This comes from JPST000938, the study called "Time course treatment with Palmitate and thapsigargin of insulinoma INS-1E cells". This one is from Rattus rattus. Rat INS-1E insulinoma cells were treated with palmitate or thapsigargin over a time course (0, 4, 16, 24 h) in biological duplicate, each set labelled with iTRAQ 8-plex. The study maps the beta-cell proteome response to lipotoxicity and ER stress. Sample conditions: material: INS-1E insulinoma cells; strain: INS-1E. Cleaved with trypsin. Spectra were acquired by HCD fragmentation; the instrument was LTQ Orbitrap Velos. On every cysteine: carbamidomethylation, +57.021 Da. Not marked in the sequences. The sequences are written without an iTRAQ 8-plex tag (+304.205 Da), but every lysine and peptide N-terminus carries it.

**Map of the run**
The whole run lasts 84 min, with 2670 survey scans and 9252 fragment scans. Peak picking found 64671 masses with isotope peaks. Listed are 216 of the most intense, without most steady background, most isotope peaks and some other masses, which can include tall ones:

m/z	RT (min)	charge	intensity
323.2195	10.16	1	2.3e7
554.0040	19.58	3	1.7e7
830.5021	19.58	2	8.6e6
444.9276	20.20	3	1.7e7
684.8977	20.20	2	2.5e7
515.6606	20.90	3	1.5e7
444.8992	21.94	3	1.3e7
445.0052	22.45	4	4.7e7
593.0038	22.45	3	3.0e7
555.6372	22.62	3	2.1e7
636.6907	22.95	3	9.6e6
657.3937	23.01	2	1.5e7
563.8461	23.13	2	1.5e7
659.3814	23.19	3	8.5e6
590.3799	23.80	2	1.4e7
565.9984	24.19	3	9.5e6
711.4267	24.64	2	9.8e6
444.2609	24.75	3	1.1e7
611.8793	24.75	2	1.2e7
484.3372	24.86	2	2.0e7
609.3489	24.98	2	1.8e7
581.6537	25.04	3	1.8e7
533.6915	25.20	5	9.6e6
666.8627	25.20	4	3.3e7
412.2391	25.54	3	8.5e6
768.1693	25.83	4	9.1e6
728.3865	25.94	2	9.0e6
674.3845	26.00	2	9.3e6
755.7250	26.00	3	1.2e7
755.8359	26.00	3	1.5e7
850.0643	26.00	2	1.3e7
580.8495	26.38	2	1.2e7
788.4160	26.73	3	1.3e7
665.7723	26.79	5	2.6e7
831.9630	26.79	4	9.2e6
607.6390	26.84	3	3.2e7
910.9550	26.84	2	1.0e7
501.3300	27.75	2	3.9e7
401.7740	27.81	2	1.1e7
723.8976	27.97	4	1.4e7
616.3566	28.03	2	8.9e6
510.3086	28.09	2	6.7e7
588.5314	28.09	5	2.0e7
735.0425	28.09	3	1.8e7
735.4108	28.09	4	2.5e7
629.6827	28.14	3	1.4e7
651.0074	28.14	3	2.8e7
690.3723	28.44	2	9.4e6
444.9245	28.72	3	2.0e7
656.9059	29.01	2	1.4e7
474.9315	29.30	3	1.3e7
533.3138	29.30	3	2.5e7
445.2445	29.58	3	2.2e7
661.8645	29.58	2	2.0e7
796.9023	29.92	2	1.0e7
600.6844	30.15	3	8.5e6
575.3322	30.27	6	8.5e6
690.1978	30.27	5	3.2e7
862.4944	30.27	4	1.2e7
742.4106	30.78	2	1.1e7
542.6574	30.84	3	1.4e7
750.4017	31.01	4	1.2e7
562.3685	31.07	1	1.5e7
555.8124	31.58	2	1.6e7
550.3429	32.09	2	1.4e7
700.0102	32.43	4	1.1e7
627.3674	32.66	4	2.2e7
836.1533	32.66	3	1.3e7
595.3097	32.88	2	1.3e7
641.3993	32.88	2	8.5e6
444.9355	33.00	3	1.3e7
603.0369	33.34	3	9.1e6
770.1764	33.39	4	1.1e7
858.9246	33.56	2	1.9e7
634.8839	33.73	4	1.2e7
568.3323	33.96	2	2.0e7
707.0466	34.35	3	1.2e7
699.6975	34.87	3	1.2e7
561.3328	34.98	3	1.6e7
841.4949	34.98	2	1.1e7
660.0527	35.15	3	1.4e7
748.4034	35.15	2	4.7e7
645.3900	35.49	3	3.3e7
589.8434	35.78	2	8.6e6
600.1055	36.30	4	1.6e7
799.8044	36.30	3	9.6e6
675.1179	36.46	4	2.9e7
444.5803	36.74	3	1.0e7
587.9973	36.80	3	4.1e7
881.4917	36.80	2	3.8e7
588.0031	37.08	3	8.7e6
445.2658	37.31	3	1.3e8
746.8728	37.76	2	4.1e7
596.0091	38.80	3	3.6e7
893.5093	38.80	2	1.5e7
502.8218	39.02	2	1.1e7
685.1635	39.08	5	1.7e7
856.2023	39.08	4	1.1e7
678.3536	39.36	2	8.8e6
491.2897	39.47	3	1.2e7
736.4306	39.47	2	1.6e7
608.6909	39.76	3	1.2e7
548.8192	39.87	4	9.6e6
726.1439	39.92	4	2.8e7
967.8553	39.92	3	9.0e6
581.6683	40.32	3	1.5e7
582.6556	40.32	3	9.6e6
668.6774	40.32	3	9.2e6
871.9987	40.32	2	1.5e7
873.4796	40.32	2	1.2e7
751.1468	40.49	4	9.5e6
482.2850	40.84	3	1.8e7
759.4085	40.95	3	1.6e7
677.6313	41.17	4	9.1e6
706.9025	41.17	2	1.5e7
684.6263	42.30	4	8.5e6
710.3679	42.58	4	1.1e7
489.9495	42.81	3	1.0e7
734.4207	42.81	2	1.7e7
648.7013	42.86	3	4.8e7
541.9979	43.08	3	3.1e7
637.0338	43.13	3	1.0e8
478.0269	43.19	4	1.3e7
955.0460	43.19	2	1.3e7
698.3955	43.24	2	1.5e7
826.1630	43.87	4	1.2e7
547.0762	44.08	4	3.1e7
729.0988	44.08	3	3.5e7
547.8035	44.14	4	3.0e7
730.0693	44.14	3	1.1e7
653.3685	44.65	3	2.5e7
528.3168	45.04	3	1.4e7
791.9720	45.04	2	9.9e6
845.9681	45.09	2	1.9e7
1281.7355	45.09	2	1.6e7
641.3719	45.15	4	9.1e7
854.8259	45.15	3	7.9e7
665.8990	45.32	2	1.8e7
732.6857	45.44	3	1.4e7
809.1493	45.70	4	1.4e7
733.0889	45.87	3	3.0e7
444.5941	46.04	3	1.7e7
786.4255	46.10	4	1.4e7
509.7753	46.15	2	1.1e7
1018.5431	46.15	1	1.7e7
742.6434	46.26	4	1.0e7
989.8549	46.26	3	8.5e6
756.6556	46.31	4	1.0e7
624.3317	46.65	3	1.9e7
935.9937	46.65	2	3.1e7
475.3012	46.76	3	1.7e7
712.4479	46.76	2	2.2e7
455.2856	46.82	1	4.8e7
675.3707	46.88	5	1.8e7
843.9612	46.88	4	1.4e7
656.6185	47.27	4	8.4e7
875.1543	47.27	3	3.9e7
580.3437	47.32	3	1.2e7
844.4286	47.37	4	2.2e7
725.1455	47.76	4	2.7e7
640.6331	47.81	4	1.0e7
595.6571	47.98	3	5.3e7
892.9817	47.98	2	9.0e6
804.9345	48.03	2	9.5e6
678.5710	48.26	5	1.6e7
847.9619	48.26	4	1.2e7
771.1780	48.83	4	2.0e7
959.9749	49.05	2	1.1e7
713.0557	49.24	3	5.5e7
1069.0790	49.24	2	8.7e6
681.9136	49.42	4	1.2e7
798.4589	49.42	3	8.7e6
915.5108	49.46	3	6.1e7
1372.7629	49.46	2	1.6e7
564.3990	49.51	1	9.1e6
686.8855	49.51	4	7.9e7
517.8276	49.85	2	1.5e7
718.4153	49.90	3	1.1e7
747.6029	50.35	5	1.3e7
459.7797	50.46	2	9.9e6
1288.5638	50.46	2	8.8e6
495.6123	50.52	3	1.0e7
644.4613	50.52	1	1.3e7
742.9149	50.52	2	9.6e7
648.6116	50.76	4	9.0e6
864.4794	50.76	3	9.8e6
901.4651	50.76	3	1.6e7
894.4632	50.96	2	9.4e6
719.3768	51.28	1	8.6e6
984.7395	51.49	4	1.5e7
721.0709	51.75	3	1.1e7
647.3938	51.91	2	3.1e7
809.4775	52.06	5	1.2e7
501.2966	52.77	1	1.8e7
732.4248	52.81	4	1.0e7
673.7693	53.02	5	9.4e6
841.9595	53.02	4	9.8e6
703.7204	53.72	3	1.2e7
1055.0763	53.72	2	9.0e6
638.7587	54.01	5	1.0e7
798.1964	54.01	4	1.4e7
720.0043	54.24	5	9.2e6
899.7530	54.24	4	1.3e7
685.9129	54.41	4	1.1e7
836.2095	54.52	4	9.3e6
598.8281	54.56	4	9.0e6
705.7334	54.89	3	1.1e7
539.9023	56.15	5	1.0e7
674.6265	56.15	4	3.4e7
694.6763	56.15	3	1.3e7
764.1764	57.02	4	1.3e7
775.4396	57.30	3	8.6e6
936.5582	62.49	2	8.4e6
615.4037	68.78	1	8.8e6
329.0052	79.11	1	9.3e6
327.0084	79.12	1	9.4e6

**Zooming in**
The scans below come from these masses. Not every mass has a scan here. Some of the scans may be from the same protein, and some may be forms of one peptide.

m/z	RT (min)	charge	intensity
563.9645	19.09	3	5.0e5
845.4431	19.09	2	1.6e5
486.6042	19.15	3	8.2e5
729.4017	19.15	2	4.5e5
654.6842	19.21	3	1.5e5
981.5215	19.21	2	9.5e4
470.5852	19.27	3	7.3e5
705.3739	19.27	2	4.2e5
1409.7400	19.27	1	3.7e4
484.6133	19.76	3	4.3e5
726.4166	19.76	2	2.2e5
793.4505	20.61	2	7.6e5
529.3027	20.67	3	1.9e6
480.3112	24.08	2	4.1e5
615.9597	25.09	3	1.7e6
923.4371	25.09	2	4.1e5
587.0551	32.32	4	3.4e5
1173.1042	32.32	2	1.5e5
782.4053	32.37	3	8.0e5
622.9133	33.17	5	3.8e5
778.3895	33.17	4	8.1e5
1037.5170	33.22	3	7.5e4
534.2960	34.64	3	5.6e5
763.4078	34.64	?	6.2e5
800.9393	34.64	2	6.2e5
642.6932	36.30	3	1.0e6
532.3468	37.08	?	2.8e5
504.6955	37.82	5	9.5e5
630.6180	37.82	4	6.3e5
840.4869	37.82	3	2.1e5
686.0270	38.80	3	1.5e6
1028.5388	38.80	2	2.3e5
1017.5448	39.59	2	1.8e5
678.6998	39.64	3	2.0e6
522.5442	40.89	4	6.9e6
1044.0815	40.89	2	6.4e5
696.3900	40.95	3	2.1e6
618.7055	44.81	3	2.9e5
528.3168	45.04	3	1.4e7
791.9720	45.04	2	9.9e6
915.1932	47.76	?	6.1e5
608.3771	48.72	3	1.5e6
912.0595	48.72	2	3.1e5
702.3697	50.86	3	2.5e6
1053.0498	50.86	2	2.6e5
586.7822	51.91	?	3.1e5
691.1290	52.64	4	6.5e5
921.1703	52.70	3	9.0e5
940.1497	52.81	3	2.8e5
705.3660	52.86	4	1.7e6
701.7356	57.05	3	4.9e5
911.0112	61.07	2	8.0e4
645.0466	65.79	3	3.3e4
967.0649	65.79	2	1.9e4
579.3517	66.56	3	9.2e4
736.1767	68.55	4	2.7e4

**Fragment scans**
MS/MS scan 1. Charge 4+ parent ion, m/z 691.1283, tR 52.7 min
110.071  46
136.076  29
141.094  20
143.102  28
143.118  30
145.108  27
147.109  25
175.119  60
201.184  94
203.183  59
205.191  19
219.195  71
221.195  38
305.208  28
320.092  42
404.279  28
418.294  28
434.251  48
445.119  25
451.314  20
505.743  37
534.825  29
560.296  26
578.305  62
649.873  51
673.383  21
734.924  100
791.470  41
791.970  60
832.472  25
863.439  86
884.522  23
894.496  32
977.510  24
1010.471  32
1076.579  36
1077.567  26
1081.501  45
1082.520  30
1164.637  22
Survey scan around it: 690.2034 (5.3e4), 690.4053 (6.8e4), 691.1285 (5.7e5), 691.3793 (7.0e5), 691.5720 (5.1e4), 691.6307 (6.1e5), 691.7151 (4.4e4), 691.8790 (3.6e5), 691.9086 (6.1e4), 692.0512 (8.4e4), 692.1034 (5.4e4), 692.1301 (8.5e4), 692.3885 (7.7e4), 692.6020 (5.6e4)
Proposed sequence: EGSIGDM[+15.9949]AVLGITESFQVKR, probability 0.99
Peaks accounted for:
y1+	175.119
y6++	534.825
y8++	649.873
y10++	734.924
y11++	791.470
y19++	1164.637
b1+	434.251
b3+	578.305
b6+	863.439
b7+	1010.471
b8+	1081.501
y12-NH3++	832.472
b3-H2O+	560.296
b4-H2O+	673.383
int GDM[+15.9949]	320.092
cleaved tag	305.208
y11++ isotope	791.970
b8+ isotope	1082.520

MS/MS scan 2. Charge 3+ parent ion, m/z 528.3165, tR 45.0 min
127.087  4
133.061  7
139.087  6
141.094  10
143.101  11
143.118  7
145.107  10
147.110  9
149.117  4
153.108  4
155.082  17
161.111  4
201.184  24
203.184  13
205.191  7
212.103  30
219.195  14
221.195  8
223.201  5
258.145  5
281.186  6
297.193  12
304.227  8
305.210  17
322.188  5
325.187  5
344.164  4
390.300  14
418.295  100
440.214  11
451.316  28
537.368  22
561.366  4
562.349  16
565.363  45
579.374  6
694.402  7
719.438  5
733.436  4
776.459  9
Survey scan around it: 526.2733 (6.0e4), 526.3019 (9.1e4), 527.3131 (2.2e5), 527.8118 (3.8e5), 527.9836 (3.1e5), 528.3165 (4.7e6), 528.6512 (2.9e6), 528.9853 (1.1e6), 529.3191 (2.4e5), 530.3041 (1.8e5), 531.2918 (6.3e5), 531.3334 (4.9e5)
Proposed sequence: LFPGGLDQK, probability 0.99
Peaks accounted for:
y1+	451.316
y2+	579.374
y3+	694.402
b1+	418.295
b2+	565.363
b4+	719.438
b5+	776.459
y2-H2O+	561.366
y2-NH3+	562.349
a1+	390.300
a2+	537.368
int PG-CO	127.087
int PG	155.082
int PGG	212.103
int PGGL	325.187
int PGGLD	440.214
cleaved tag	305.210

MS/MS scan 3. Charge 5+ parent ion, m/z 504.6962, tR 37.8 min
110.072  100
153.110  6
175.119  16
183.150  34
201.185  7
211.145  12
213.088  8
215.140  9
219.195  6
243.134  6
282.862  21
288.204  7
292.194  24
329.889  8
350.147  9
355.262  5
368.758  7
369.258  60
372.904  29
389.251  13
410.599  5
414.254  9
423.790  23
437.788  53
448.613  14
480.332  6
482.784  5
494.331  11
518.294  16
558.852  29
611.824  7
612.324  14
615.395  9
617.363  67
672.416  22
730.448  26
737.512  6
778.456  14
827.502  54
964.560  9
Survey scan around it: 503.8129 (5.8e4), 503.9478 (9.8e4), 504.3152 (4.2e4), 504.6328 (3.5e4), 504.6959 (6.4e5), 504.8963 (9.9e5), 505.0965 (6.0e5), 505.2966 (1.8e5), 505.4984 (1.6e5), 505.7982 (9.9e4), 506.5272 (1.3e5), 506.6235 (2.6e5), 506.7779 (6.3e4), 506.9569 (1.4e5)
Proposed sequence: KHLEINPDHPIVETLR, probability 0.99
Peaks accounted for:
y1+	175.119
y2+	288.204
y3+	389.251
y4+	518.294
y5+	617.363
y6+	730.448
y7+	827.502
y7++	414.254
y8+	964.560
y8++	482.784
b1+	737.512
b1++	369.258
b2++	437.788
b2+++	292.194
b3++	494.331
b3+++	329.889
b4++	558.852
b4+++	372.904
b5++	615.395
b5+++	410.599
b6++	672.416
b6+++	448.613
b8++	778.456
int PI-CO	183.150
int PI	211.145
int PD	213.088
int TL	215.140
int LE	243.134
int PDH	350.147
imm(H)	110.072

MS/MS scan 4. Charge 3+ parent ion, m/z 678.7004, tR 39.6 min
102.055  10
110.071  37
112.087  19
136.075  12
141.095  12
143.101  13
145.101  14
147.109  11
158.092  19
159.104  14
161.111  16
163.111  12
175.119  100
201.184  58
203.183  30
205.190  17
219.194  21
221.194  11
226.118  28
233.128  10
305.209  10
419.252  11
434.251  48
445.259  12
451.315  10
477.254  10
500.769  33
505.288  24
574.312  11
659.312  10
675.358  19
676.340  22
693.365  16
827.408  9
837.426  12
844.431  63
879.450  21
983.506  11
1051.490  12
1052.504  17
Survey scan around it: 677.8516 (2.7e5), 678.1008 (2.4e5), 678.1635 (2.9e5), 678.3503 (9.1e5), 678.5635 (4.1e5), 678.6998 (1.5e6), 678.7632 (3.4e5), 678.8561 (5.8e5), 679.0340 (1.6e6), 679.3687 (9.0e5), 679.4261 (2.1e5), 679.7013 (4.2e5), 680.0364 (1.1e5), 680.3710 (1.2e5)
Proposed sequence: EASTLIDRPAPQFER, probability 0.99
Peaks accounted for:
y1+	175.119
y3++	226.118
y5+	676.340
y7+	844.431
y8++	500.769
b1+	434.251
b2+	505.288
b4+	693.365
y1-NH3+	158.092
y5-NH3+	659.312
y7-NH3+	827.408
y8-NH3+	983.506
b3-H2O+	574.312
b4-H2O+	675.358
imm(E)	102.055
imm(R-NH3)	112.087
cleaved tag	305.209

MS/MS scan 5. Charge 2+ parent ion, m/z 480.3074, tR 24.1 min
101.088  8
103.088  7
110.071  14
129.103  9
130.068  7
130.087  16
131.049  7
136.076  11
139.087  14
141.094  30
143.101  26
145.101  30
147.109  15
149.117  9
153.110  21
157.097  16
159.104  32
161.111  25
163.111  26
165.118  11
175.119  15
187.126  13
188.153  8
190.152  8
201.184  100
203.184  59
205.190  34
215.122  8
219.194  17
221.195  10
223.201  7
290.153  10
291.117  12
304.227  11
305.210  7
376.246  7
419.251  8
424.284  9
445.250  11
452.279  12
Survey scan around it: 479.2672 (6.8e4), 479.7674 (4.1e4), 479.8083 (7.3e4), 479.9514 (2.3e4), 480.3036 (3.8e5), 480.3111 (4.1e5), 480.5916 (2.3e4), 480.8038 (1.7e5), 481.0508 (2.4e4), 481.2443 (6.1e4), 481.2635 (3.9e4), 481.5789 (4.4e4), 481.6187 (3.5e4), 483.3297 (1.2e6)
Proposed sequence: no confident match

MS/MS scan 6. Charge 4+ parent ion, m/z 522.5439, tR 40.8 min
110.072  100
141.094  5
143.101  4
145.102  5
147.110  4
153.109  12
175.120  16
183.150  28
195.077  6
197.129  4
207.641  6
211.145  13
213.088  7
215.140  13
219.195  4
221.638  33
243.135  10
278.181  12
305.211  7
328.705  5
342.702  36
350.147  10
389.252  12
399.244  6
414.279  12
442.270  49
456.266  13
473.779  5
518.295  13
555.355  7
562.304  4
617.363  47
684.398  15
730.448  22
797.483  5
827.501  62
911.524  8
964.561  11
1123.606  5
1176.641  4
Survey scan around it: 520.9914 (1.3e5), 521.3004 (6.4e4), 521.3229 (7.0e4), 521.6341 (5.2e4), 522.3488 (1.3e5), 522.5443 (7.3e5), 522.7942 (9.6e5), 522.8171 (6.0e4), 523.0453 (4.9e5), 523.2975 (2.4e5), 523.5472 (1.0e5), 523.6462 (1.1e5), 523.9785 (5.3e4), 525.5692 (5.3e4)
Compared with scan 3, this peptide measures about 432.30 Da lighter. The peaks in common include that scan's y1+, y3+, y4+, y5+, y6+, y7+ and y8+. Shifted by that mass, divided by the ion's charge: scan 3's b2++ to 221.638 (b1++ here), b3++ to 278.181 (b2++ here), b4++ to 342.702 (b3++ here), b5++ to 399.244 (b4++ here), b6++ to 456.266 (b5++ here).
Proposed sequence: HLEINPDHPIVETLR, probability 0.99
Peaks accounted for:
y1+	175.120
y3+	389.252
y4+	518.295
y5+	617.363
y6+	730.448
y7+	827.501
y8+	964.561
y10+	1176.641
b1+	442.270
b1++	221.638
b2+	555.355
b2++	278.181
b3+	684.398
b3++	342.702
b4+	797.483
b4++	399.244
b5+	911.524
b5++	456.266
b7+	1123.606
b7++	562.304
y8-H2O++	473.779
a1+	414.279
int PI-CO	183.150
int TL-H2O	197.129
int PI	211.145
int PD	213.088
int TL	215.140
int LE	243.135
int PDH	350.147
imm(H)	110.072
cleaved tag	305.211

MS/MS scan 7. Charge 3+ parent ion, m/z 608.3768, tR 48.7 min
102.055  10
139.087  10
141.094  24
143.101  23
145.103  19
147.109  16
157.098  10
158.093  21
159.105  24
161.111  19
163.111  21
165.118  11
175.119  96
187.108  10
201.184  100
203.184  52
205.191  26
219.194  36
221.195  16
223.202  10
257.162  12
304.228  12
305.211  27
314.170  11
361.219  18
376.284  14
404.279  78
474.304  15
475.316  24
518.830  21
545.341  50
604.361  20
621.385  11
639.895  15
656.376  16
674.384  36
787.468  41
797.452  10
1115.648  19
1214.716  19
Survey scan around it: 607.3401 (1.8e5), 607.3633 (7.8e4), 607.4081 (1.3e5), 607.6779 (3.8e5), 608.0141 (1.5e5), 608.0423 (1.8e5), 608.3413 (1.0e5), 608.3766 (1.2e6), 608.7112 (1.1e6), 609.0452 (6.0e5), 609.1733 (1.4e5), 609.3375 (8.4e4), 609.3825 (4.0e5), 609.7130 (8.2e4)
Proposed sequence: VAEKLEALSVR, probability 0.99
Peaks accounted for:
y1+	175.119
y3+	361.219
y4+	474.304
y5+	545.341
y6+	674.384
y7+	787.468
b1+	404.279
b2+	475.316
b3+	604.361
b4++	518.830
b6++	639.895
y1-NH3+	158.093
y2-NH3+	257.162
y6-H2O+	656.376
a1+	376.284
int SV	187.108
int LEA	314.170
imm(E)	102.055
cleaved tag	305.211

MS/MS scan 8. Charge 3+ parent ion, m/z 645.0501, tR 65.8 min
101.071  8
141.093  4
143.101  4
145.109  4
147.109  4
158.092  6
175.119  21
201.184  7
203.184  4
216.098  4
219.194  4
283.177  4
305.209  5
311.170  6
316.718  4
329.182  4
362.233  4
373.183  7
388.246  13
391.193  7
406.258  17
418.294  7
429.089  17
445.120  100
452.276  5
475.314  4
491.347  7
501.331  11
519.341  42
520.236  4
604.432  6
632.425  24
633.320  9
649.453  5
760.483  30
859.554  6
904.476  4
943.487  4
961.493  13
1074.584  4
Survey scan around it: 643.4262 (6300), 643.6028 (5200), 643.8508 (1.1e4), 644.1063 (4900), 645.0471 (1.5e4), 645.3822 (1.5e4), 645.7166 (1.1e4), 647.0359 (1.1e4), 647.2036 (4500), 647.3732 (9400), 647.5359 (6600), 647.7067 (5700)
Proposed sequence: TLLQVLGGTLLESER, probability 0.99
Peaks accounted for:
y1+	175.119
y3+	391.193
y4+	520.236
y5+	633.320
y8+	904.476
y9+	961.493
y10+	1074.584
b1+	406.258
b2+	519.341
b3+	632.425
b4+	760.483
b5+	859.554
y1-NH3+	158.092
y3-H2O+	373.183
y9-H2O+	943.487
b2-H2O+	501.331
a2+	491.347
a3+	604.432
int GGT	216.098
int LGGT	329.182
imm(Q)	101.071
cleaved tag	305.209

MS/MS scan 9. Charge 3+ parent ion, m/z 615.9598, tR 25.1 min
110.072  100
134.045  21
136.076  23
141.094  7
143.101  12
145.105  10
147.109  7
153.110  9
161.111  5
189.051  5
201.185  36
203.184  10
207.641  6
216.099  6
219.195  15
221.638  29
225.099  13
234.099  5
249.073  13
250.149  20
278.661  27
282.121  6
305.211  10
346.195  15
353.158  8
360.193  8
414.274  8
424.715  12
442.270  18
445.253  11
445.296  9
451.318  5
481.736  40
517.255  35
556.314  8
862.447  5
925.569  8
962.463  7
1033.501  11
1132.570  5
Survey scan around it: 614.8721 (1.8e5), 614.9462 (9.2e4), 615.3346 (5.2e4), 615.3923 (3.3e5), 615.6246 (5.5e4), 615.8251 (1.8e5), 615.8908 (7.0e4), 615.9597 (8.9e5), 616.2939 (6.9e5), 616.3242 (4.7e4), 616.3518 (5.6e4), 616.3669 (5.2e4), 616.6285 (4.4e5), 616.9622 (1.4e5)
Proposed sequence: HGGYENAVHSGALDD, probability 0.99
Peaks accounted for:
y1+	134.045
y2+	249.073
b1+	442.270
b1++	221.638
b2++	250.149
b3+	556.314
b3++	278.661
b4++	360.193
b5++	424.715
b6+	962.463
b6++	481.736
b7+	1033.501
b7++	517.255
b8+	1132.570
a1+	414.274
int SGA	216.099
int HS	225.099
int HSG	282.121
int HSGA	353.158
imm(H)	110.072
imm(Y)	136.076
cleaved tag	305.211

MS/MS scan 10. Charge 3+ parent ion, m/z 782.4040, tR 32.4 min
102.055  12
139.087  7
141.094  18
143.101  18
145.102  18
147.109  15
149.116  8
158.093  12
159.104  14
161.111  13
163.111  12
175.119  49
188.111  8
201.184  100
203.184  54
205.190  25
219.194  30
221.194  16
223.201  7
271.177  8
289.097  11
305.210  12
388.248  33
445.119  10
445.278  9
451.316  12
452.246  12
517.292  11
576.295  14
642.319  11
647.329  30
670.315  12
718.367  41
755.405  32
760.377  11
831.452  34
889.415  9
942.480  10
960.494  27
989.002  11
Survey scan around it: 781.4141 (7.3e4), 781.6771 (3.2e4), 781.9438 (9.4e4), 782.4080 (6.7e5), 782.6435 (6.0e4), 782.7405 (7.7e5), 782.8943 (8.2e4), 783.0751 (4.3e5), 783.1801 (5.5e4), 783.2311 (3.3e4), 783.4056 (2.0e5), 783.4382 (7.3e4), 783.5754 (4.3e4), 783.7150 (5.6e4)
Proposed sequence: M[+15.9949]EENEKELAACQLR, probability 0.99
Peaks accounted for:
y1+	175.119
y4+	576.295
y5+	647.329
y6+	718.367
y7+	831.452
y8+	960.494
b1+	452.246
y1-NH3+	158.093
y2-NH3+	271.177
y8-H2O+	942.480
b2-CH4SO+	517.292
b4-CH4SO+	760.377
b5-CH4SO+	889.415
imm(E)	102.055
cleaved tag	305.210

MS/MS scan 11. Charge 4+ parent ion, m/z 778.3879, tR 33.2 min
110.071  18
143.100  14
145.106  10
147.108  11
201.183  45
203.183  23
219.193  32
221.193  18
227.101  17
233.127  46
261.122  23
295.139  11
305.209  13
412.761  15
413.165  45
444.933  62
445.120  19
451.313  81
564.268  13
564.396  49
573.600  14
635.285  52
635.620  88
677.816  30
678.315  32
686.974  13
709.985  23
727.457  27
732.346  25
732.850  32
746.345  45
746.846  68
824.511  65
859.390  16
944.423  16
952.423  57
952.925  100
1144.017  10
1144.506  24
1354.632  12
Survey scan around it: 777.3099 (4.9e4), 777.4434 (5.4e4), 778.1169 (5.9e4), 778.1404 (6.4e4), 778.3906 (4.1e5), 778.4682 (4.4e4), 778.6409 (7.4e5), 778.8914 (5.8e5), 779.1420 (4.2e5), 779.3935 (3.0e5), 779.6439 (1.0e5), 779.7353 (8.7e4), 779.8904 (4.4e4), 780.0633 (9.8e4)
Proposed sequence: YCRPESQEHPEADPGSAAPYLK, probability 0.90
Peaks accounted for:
y1+	451.313
y2+	564.396
y3+	727.457
y4+	824.511
y4++	412.761
b8+	1354.632
b8++	677.816
b9++	746.345
b11++	859.390
b13++	952.423
b13+++	635.285
b18++	1144.017
int PEAD	413.165
imm(H)	110.071
cleaved tag	305.209
b13+++ isotope	635.620
b8++ isotope	678.315
b9++ isotope	746.846
b13++ isotope	952.925
b18++ isotope	1144.506

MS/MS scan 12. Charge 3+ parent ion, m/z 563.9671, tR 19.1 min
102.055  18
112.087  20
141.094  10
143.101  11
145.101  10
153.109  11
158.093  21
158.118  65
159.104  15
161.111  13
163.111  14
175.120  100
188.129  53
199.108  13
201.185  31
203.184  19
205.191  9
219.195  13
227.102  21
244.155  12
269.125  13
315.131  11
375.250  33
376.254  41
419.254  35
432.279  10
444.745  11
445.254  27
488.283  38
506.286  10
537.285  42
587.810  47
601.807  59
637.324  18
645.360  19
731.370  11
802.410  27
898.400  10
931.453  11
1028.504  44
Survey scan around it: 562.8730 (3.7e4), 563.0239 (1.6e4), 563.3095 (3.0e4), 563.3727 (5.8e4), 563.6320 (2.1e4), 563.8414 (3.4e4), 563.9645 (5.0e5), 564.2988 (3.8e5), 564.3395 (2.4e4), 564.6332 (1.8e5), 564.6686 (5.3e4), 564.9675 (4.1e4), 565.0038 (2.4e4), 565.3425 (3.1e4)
Proposed sequence: NSRPEANEALER, probability 0.99
Peaks accounted for:
y1+	175.120
y4+	488.283
y6+	731.370
y7+	802.410
y8+	931.453
y9+	1028.504
b1+	419.254
b2+	506.286
b5++	444.745
b7++	537.285
b8++	601.807
b9++	637.324
y1-NH3+	158.093
b3-NH3+	645.360
int PE-CO	199.108
int PE	227.102
int EAN	315.131
imm(E)	102.055
imm(R-NH3)	112.087

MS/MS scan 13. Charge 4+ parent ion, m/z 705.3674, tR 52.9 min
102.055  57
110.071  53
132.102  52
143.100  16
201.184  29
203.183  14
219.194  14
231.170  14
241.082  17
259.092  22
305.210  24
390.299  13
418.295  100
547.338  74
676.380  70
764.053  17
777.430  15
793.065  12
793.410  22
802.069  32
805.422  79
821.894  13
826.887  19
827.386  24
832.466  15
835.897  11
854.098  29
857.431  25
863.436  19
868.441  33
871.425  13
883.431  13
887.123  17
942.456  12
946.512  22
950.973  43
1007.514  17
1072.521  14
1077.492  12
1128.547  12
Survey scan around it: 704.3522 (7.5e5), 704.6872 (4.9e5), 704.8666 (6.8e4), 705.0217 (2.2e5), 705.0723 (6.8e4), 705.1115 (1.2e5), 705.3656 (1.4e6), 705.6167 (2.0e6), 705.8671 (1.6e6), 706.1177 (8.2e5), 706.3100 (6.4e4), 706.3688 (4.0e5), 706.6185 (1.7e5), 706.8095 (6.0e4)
Proposed sequence: IEEELGEEARFAGHNFRNPSVL, probability 0.99
Peaks accounted for:
y1+	132.102
y2+	231.170
y7+	832.466
y8+	946.512
y17++	950.973
y18++	1007.514
b1+	418.295
b2+	547.338
b3+	676.380
b4+	805.422
b13++	868.441
b17+++	764.053
b18+++	802.069
b20+++	863.436
y17-NH3++	942.456
a1+	390.299
a4+	777.430
int EE-H2O	241.082
int EE	259.092
imm(E)	102.055
imm(H)	110.071
cleaved tag	305.210

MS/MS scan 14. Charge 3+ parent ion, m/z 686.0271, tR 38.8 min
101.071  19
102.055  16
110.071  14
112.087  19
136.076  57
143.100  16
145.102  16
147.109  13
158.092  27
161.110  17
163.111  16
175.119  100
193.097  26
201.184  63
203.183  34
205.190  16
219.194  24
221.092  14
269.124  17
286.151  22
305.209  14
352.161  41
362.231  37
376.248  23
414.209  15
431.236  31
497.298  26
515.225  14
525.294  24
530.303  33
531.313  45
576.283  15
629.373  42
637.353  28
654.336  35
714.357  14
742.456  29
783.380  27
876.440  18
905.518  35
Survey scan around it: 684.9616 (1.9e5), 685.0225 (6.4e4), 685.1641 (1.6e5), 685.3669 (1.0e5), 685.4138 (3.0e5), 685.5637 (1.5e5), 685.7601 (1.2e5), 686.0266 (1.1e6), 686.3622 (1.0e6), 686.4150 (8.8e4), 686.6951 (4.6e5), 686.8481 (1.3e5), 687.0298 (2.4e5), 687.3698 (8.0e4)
Proposed sequence: GYEEPDRYIVVGAQR, probability 0.99
Peaks accounted for:
y1+	175.119
y4+	431.236
y5+	530.303
y6+	629.373
y7+	742.456
y8+	905.518
y9++	531.313
y11++	637.353
b1+	362.231
b2+	525.294
b3+	654.336
b4+	783.380
b7++	576.283
b9++	714.357
y1-NH3+	158.092
y2-NH3+	286.151
y4-NH3+	414.209
a2+	497.298
imm(Q)	101.071
imm(E)	102.055
imm(R-NH3)	112.087
imm(Y)	136.076
cleaved tag	305.209

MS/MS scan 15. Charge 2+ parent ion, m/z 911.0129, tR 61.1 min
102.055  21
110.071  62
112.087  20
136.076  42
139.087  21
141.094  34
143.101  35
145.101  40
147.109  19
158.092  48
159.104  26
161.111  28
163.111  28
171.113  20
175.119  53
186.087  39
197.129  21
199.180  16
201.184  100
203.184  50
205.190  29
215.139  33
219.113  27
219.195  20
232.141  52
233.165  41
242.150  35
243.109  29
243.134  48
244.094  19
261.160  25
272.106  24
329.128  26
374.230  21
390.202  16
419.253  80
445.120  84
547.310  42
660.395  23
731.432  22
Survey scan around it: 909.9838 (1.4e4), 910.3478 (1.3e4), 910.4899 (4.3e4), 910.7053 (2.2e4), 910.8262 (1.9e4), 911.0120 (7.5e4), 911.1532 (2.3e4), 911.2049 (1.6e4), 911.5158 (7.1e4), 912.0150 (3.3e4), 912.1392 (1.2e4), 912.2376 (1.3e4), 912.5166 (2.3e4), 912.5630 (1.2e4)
Proposed sequence: NAGLAFIELINEGR, probability 0.90
Peaks accounted for:
y1+	175.119
y2+	232.141
b1+	419.253
b3+	547.310
b4+	660.395
b5+	731.432
y1-NH3+	158.092
int AGL	242.150
int FIE	390.202
imm(E)	102.055
imm(R-NH3)	112.087

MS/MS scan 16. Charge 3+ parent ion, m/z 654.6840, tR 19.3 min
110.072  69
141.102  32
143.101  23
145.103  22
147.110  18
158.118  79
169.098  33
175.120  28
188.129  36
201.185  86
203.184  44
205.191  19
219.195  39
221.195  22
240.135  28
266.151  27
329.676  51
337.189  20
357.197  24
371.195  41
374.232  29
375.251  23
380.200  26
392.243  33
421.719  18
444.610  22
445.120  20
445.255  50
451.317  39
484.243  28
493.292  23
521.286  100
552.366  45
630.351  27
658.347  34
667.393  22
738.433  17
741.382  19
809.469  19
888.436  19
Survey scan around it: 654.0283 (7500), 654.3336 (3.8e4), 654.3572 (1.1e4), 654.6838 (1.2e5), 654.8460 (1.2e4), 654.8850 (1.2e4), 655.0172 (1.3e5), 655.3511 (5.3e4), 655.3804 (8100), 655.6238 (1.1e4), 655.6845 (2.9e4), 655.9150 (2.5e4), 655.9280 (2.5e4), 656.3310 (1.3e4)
Proposed sequence: SEHTEPPAAADTK, probability 0.99
Peaks accounted for:
y1+	451.317
y2+	552.366
y3+	667.393
y4+	738.433
y5+	809.469
b1+	392.243
b2+	521.286
b3+	658.347
b3++	329.676
b4++	380.200
b5+	888.436
b4-H2O+	741.382
b4-H2O++	371.195
b6-H2O++	484.243
a2+	493.292
a3+	630.351
int PA-CO	141.102
int PA	169.098
int PAA	240.135
int PPA	266.151
int PPAA	337.189
imm(H)	110.072

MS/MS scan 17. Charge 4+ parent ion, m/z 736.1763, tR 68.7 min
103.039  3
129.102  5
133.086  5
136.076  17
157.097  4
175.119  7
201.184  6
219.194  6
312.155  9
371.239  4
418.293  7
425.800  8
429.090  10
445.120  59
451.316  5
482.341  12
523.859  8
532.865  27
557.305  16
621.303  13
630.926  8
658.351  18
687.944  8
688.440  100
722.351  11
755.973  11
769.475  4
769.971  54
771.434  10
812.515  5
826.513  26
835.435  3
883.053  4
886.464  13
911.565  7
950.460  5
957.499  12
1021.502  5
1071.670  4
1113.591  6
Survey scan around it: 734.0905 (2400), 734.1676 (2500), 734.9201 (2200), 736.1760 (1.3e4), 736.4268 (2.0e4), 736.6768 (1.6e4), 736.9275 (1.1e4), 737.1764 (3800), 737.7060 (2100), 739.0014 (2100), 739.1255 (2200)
Proposed sequence: LKITPVDYLLGVADLTGELM[+15.9949]R, probability 0.99
Peaks accounted for:
y1+	175.119
y5+	621.303
y6+	722.351
y7+	835.435
y8+	950.460
y9+	1021.502
b1+	418.293
b2++	425.800
b3++	482.341
b4++	532.865
b6++	630.926
b7++	688.440
b8++	769.971
b9++	826.513
b10++	883.053
b11++	911.565
y3-CH4SO+	371.239
y5-CH4SO+	557.305
y6-CH4SO+	658.351
y7-CH4SO+	771.434
y8-CH4SO+	886.464
y9-CH4SO+	957.499
y11-CH4SO+	1113.591
b4-H2O++	523.859
int GV-CO	129.102
int GV	157.097
int PVD	312.155
imm(Y)	136.076

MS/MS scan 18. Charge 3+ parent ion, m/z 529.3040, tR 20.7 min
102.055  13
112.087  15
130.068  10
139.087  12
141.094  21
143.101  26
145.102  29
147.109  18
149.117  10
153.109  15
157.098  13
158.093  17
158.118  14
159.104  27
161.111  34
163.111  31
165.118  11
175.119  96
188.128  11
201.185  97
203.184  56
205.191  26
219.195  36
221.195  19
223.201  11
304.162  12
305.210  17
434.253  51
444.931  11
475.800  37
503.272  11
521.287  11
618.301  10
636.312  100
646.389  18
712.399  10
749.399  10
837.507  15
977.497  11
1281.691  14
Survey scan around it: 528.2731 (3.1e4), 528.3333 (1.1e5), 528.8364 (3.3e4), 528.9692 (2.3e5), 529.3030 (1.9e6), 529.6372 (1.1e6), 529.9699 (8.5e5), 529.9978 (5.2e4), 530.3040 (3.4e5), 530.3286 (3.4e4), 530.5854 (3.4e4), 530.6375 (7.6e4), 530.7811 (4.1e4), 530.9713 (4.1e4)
Proposed sequence: ESDITKER, probability 0.99
Peaks accounted for:
y1+	175.119
y2+	304.162
y4+	837.507
y5++	475.800
b1+	434.253
b2+	521.287
b3+	636.312
b4+	749.399
y1-NH3+	158.093
b2-H2O+	503.272
b3-H2O+	618.301
imm(E)	102.055
imm(R-NH3)	112.087
cleaved tag	305.210

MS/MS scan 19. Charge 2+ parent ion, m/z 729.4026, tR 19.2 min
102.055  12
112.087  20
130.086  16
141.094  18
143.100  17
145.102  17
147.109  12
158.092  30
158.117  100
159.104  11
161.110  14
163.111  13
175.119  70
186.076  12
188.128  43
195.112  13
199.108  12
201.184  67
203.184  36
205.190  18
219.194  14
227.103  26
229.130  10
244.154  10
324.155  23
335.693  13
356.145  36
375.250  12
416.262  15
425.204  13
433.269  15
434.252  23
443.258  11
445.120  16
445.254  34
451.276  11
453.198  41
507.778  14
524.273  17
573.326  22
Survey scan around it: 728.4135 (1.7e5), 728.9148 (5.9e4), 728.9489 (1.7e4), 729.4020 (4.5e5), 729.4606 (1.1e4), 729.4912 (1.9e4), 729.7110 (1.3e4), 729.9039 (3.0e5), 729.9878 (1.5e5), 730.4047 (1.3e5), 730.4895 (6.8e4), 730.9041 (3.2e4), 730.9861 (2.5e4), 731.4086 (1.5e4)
Proposed sequence: ERPPEEVAAR, probability 0.90
Peaks accounted for:
y1+	175.119
y4+	416.262
b1+	434.252
y1-NH3+	158.092
y2-NH3+	229.130
b2-NH3+	573.326
imm(E)	102.055
imm(R-NH3)	112.087

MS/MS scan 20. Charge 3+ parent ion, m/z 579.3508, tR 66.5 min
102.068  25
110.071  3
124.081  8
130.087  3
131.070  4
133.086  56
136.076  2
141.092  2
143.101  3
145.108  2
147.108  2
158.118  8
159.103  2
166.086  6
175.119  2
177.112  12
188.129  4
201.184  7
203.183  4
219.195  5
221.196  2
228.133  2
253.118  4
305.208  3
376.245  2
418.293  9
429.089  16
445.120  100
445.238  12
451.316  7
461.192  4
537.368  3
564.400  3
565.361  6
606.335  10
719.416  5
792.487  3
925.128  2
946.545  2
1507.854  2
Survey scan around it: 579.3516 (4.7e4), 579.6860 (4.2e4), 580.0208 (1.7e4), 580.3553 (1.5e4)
Proposed sequence: none found

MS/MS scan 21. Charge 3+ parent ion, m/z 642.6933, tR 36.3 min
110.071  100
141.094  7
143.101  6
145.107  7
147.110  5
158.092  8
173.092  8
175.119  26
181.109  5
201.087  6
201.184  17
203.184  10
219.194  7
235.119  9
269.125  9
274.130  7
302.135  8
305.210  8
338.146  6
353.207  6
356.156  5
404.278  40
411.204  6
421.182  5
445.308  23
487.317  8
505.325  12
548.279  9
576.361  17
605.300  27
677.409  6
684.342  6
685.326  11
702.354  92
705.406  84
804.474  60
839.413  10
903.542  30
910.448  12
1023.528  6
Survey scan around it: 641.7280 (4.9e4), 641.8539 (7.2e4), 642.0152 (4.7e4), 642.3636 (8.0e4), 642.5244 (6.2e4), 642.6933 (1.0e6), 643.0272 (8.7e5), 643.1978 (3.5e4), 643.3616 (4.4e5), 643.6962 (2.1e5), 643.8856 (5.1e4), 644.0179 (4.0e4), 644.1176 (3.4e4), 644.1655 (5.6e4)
Proposed sequence: VTAEVVLAHPGGGSTAR, probability 0.99
Peaks accounted for:
y1+	175.119
y6+	548.279
y7+	605.300
y8+	702.354
y9+	839.413
y10+	910.448
y11+	1023.528
b1+	404.278
b2+	505.325
b3+	576.361
b4+	705.406
b5+	804.474
b6+	903.542
y1-NH3+	158.092
y8-H2O+	684.342
y8-NH3+	685.326
y9-H2O++	411.204
b2-H2O+	487.317
a4+	677.409
int TA	173.092
int AE	201.087
int HP	235.119
int PGGG	269.125
int TAE	302.135
int PGGGS	356.156
imm(H)	110.071
cleaved tag	305.210

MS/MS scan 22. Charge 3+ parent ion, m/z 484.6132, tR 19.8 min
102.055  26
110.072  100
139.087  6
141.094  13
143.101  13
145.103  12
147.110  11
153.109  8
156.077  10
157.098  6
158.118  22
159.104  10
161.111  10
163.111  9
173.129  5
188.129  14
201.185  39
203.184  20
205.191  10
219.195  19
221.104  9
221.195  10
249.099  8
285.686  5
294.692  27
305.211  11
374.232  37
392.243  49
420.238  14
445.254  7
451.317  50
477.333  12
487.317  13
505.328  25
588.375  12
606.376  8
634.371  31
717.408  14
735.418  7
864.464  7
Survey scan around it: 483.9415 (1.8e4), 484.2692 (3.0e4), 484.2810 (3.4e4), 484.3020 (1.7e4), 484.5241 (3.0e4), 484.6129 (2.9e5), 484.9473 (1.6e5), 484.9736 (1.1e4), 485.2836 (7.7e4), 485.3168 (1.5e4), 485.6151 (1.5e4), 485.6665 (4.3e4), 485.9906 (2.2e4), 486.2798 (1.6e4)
Proposed sequence: SLETEHK, probability 0.99
Peaks accounted for:
y1+	451.317
y2+	588.375
y2++	294.692
b1+	392.243
b2+	505.328
b3+	634.371
b4+	735.418
b5+	864.464
b2-H2O+	487.317
a2+	477.333
a3+	606.376
imm(E)	102.055
imm(H)	110.072
cleaved tag	305.211

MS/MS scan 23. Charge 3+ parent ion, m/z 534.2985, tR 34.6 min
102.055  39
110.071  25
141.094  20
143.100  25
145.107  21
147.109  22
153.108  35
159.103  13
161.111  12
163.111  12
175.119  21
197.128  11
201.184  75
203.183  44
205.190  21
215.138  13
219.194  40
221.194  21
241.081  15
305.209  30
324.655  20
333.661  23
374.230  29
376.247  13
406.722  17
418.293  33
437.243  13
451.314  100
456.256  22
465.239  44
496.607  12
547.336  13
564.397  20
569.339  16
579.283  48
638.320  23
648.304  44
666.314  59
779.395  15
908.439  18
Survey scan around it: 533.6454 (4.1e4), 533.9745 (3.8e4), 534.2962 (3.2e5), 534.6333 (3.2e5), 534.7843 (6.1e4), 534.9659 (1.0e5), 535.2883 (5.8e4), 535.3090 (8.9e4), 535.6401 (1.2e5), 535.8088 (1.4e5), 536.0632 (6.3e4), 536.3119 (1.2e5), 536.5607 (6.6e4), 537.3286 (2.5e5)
Proposed sequence: CNSLEEIK, probability 0.99
Peaks accounted for:
y1+	451.314
y2+	564.397
b1+	465.239
b2+	579.283
b3+	666.314
b4+	779.395
b5+	908.439
b3-H2O+	648.304
a1+	437.243
a3+	638.320
imm(E)	102.055
cleaved tag	305.209

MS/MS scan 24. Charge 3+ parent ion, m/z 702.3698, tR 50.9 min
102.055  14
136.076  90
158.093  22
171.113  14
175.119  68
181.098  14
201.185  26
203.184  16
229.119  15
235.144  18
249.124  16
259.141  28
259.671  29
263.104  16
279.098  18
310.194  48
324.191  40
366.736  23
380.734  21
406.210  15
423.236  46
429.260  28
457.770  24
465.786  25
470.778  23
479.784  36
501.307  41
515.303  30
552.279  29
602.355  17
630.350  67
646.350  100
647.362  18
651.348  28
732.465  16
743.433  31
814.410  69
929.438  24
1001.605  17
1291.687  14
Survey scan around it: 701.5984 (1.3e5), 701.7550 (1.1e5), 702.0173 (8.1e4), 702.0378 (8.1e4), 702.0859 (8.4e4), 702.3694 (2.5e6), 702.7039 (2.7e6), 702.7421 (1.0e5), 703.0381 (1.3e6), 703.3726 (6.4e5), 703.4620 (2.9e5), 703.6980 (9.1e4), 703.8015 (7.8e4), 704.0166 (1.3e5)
Proposed sequence: GRELPTAFDYVEFTR, probability 0.99
Peaks accounted for:
y1+	175.119
y3+	423.236
y4+	552.279
y5+	651.348
y6+	814.410
y7+	929.438
b2++	259.671
b3++	324.191
b4++	380.734
b5++	429.260
b6++	479.784
b7++	515.303
b9+	1291.687
b9++	646.350
y1-NH3+	158.093
y2-NH3+	259.141
y3-NH3+	406.210
b2-NH3+	501.307
b3-NH3+	630.350
b4-NH3+	743.433
b6-H2O++	470.778
int VE	229.119
int FT	249.124
int FD	263.104
int DY	279.098
imm(E)	102.055
imm(Y)	136.076

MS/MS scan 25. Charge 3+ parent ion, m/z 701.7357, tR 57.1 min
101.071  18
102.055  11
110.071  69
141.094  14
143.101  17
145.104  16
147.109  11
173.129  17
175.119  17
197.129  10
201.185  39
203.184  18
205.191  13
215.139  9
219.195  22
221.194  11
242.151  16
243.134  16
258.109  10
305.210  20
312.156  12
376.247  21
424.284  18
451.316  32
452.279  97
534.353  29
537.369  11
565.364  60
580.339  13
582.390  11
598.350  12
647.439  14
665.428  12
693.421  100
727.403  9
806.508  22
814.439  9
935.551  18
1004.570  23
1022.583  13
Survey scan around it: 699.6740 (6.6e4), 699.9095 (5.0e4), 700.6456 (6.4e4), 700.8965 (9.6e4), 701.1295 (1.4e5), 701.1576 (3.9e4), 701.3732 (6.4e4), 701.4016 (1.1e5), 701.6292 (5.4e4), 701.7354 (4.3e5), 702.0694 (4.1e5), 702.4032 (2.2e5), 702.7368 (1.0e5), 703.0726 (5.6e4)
Proposed sequence: FLQLESLQELM[+15.9949]K, probability 0.99
Peaks accounted for:
y1+	451.316
y2+	598.350
b1+	452.279
b2+	565.364
b3+	693.421
b4+	806.508
b5+	935.551
b6+	1022.583
y2-CH4SO+	534.353
y2-H2O+	580.339
y3-CH4SO+	647.439
b6-H2O+	1004.570
a1+	424.284
a2+	537.369
a3+	665.428
int LE-CO	215.139
int LQ	242.151
int LE	243.134
int QE	258.109
imm(Q)	101.071
imm(E)	102.055
cleaved tag	305.210

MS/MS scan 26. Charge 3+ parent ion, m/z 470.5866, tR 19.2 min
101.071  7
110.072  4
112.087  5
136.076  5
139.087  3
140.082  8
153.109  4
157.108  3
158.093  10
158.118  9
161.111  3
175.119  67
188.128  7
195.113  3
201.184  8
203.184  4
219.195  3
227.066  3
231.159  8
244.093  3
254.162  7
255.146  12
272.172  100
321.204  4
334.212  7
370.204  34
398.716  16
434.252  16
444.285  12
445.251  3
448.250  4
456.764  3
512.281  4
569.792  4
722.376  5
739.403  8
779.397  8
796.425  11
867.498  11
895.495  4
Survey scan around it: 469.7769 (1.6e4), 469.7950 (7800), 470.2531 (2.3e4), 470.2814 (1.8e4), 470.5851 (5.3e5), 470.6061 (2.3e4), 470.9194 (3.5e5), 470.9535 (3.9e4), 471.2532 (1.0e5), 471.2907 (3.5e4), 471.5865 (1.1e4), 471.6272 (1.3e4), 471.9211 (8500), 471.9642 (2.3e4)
Proposed sequence: RYDGVQDPR, probability 0.99
Peaks accounted for:
y1+	175.119
y2+	272.172
b1++	231.159
b3+	739.403
b3++	370.204
b4+	796.425
b4++	398.716
b5+	895.495
b5++	448.250
b6++	512.281
b7++	569.792
y1-H2O+	157.108
y1-NH3+	158.093
y2-H2O+	254.162
y2-NH3+	255.146
b3-NH3+	722.376
b4-NH3+	779.397
a5+	867.498
int QD	244.093
imm(Q)	101.071
imm(R-NH3)	112.087
imm(Y)	136.076

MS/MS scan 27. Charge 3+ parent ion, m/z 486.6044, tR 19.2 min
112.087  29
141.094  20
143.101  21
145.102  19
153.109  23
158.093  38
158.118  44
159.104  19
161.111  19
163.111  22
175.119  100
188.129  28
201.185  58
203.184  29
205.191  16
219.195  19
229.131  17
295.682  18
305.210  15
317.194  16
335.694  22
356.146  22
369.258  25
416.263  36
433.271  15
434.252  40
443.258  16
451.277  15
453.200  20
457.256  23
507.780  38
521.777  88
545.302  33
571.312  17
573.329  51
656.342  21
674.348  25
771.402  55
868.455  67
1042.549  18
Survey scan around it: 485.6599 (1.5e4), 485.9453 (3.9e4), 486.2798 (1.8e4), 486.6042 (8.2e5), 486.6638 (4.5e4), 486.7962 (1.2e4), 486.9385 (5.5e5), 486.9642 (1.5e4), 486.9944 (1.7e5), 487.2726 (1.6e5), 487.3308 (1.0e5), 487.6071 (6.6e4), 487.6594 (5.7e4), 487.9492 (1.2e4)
Same neutral mass as scan 19, in a different charge state and at about the same time. Recurring here: scan 19's b1+, y1+ and y4+.
Proposed sequence: ERPPEEVAAR, probability 0.99
Peaks accounted for:
y1+	175.119
y3+	317.194
y4+	416.263
y5+	545.302
y6+	674.348
y7+	771.402
y8+	868.455
b1+	434.252
b2++	295.682
b5++	457.256
b6+	1042.549
b6++	521.777
b7++	571.312
y1-NH3+	158.093
y2-NH3+	229.131
y6-H2O+	656.342
b2-NH3+	573.329
b3-NH3++	335.694
int PEE	356.146
int PPEE	453.200
imm(R-NH3)	112.087
cleaved tag	305.210

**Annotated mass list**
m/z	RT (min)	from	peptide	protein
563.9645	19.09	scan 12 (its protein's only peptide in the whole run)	NSRPEANEALER	Clic4 (rests on one peptide)
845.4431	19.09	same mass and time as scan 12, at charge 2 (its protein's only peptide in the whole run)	NSRPEANEALER	Clic4 (rests on one peptide)
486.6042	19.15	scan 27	ERPPEEVAAR	Immt
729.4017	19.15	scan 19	ERPPEEVAAR	Immt
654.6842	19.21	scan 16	SEHTEPPAAADTK	Nherf1
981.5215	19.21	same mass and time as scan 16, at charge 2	SEHTEPPAAADTK	Nherf1
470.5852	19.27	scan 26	RYDGVQDPR	Pgrmc1
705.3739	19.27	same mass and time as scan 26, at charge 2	RYDGVQDPR	Pgrmc1
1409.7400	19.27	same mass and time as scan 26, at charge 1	RYDGVQDPR	Pgrmc1
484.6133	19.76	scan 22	SLETEHK	Rpn1
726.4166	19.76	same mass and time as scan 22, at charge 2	SLETEHK	Rpn1
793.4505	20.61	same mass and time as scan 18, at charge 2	ESDITKER	Tcp1
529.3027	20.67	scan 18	ESDITKER	Tcp1
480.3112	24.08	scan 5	unlabelled	-
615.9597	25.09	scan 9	HGGYENAVHSGALDD	Tcp1
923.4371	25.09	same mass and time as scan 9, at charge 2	HGGYENAVHSGALDD	Tcp1
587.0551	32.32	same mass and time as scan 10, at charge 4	M[+15.9949]EENEKELAACQLR	Kif5b
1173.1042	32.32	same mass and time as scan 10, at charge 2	M[+15.9949]EENEKELAACQLR	Kif5b
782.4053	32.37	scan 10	M[+15.9949]EENEKELAACQLR	Kif5b
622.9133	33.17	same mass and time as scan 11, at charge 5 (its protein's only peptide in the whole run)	YCRPESQEHPEADPGSAAPYLK	Stat3 (rests on one peptide)
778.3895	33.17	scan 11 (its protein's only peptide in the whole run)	YCRPESQEHPEADPGSAAPYLK	Stat3 (rests on one peptide)
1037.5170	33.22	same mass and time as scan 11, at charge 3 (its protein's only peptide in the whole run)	YCRPESQEHPEADPGSAAPYLK	Stat3 (rests on one peptide)
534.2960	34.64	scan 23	CNSLEEIK	Sptan1
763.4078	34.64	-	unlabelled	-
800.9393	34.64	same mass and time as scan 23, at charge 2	CNSLEEIK	Sptan1
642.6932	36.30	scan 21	VTAEVVLAHPGGGSTAR	Rpn1
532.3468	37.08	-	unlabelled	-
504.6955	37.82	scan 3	KHLEINPDHPIVETLR	Hsp90ab1
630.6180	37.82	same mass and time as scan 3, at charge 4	KHLEINPDHPIVETLR	Hsp90ab1
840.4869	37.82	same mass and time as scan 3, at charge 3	KHLEINPDHPIVETLR	Hsp90ab1
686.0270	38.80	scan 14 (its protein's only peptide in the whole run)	GYEEPDRYIVVGAQR	Tfrc (rests on one peptide)
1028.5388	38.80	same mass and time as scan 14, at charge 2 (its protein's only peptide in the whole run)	GYEEPDRYIVVGAQR	Tfrc (rests on one peptide)
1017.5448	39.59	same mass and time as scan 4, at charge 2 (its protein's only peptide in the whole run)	EASTLIDRPAPQFER	Epb41l2 (rests on one peptide)
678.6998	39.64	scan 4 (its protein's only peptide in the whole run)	EASTLIDRPAPQFER	Epb41l2 (rests on one peptide)
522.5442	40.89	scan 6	HLEINPDHPIVETLR	Hsp90ab1
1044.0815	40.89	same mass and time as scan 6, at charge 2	HLEINPDHPIVETLR	Hsp90ab1
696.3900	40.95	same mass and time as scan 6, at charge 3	HLEINPDHPIVETLR	Hsp90ab1
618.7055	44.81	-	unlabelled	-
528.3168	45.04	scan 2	LFPGGLDQK	Calr
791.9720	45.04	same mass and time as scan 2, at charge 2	LFPGGLDQK	Calr
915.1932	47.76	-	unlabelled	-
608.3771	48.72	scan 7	VAEKLEALSVR	Ranbp1
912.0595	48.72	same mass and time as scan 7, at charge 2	VAEKLEALSVR	Ranbp1
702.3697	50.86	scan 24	GRELPTAFDYVEFTR	Sptan1
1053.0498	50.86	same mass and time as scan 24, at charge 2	GRELPTAFDYVEFTR	Sptan1
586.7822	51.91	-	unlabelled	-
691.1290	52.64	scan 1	EGSIGDM[+15.9949]AVLGITESFQVKR	Cct2
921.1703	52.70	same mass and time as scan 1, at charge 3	EGSIGDM[+15.9949]AVLGITESFQVKR	Cct2
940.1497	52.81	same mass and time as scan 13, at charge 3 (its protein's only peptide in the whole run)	IEEELGEEARFAGHNFRNPSVL	Eno2 (rests on one peptide)
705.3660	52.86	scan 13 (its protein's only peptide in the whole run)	IEEELGEEARFAGHNFRNPSVL	Eno2 (rests on one peptide)
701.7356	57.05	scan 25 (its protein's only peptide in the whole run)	FLQLESLQELM[+15.9949]K	Gbf1 (rests on one peptide)
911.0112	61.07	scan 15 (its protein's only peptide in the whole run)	NAGLAFIELINEGR	Nbea (rests on one peptide)
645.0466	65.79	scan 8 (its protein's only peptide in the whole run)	TLLQVLGGTLLESER	Nop9 (rests on one peptide)
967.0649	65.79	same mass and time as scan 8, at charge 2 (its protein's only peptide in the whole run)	TLLQVLGGTLLESER	Nop9 (rests on one peptide)
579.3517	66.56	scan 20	unlabelled	-
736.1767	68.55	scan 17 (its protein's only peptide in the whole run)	LKITPVDYLLGVADLTGELM[+15.9949]R	Tsnax (rests on one peptide)

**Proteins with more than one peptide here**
- Scans 3 and 6: 2 peptides of Heat shock protein HSP 90-beta (Hsp90ab1, P34058, Rattus norvegicus). These scans cover residues 624-639 of its 724 residues.
- Scans 9 and 18: 2 peptides of T-complex protein 1 subunit alpha (Tcp1, P28480, Rattus norvegicus). These scans cover residues 267-274 and 542-556 of its 556 residues.
- Scans 21 and 22: 2 peptides of Dolichyl-diphosphooligosaccharide--protein glycosyltransferase subunit 1 (Rpn1, P07153, Rattus norvegicus). These scans cover residues 47-63 and 516-522 of its 605 residues.
- Scans 23 and 24: 2 peptides of Spectrin alpha chain, non-erythrocytic 1 (Sptan1, P16086, Rattus norvegicus). These scans cover residues 2120-2127 and 2453-2467 of its 2472 residues.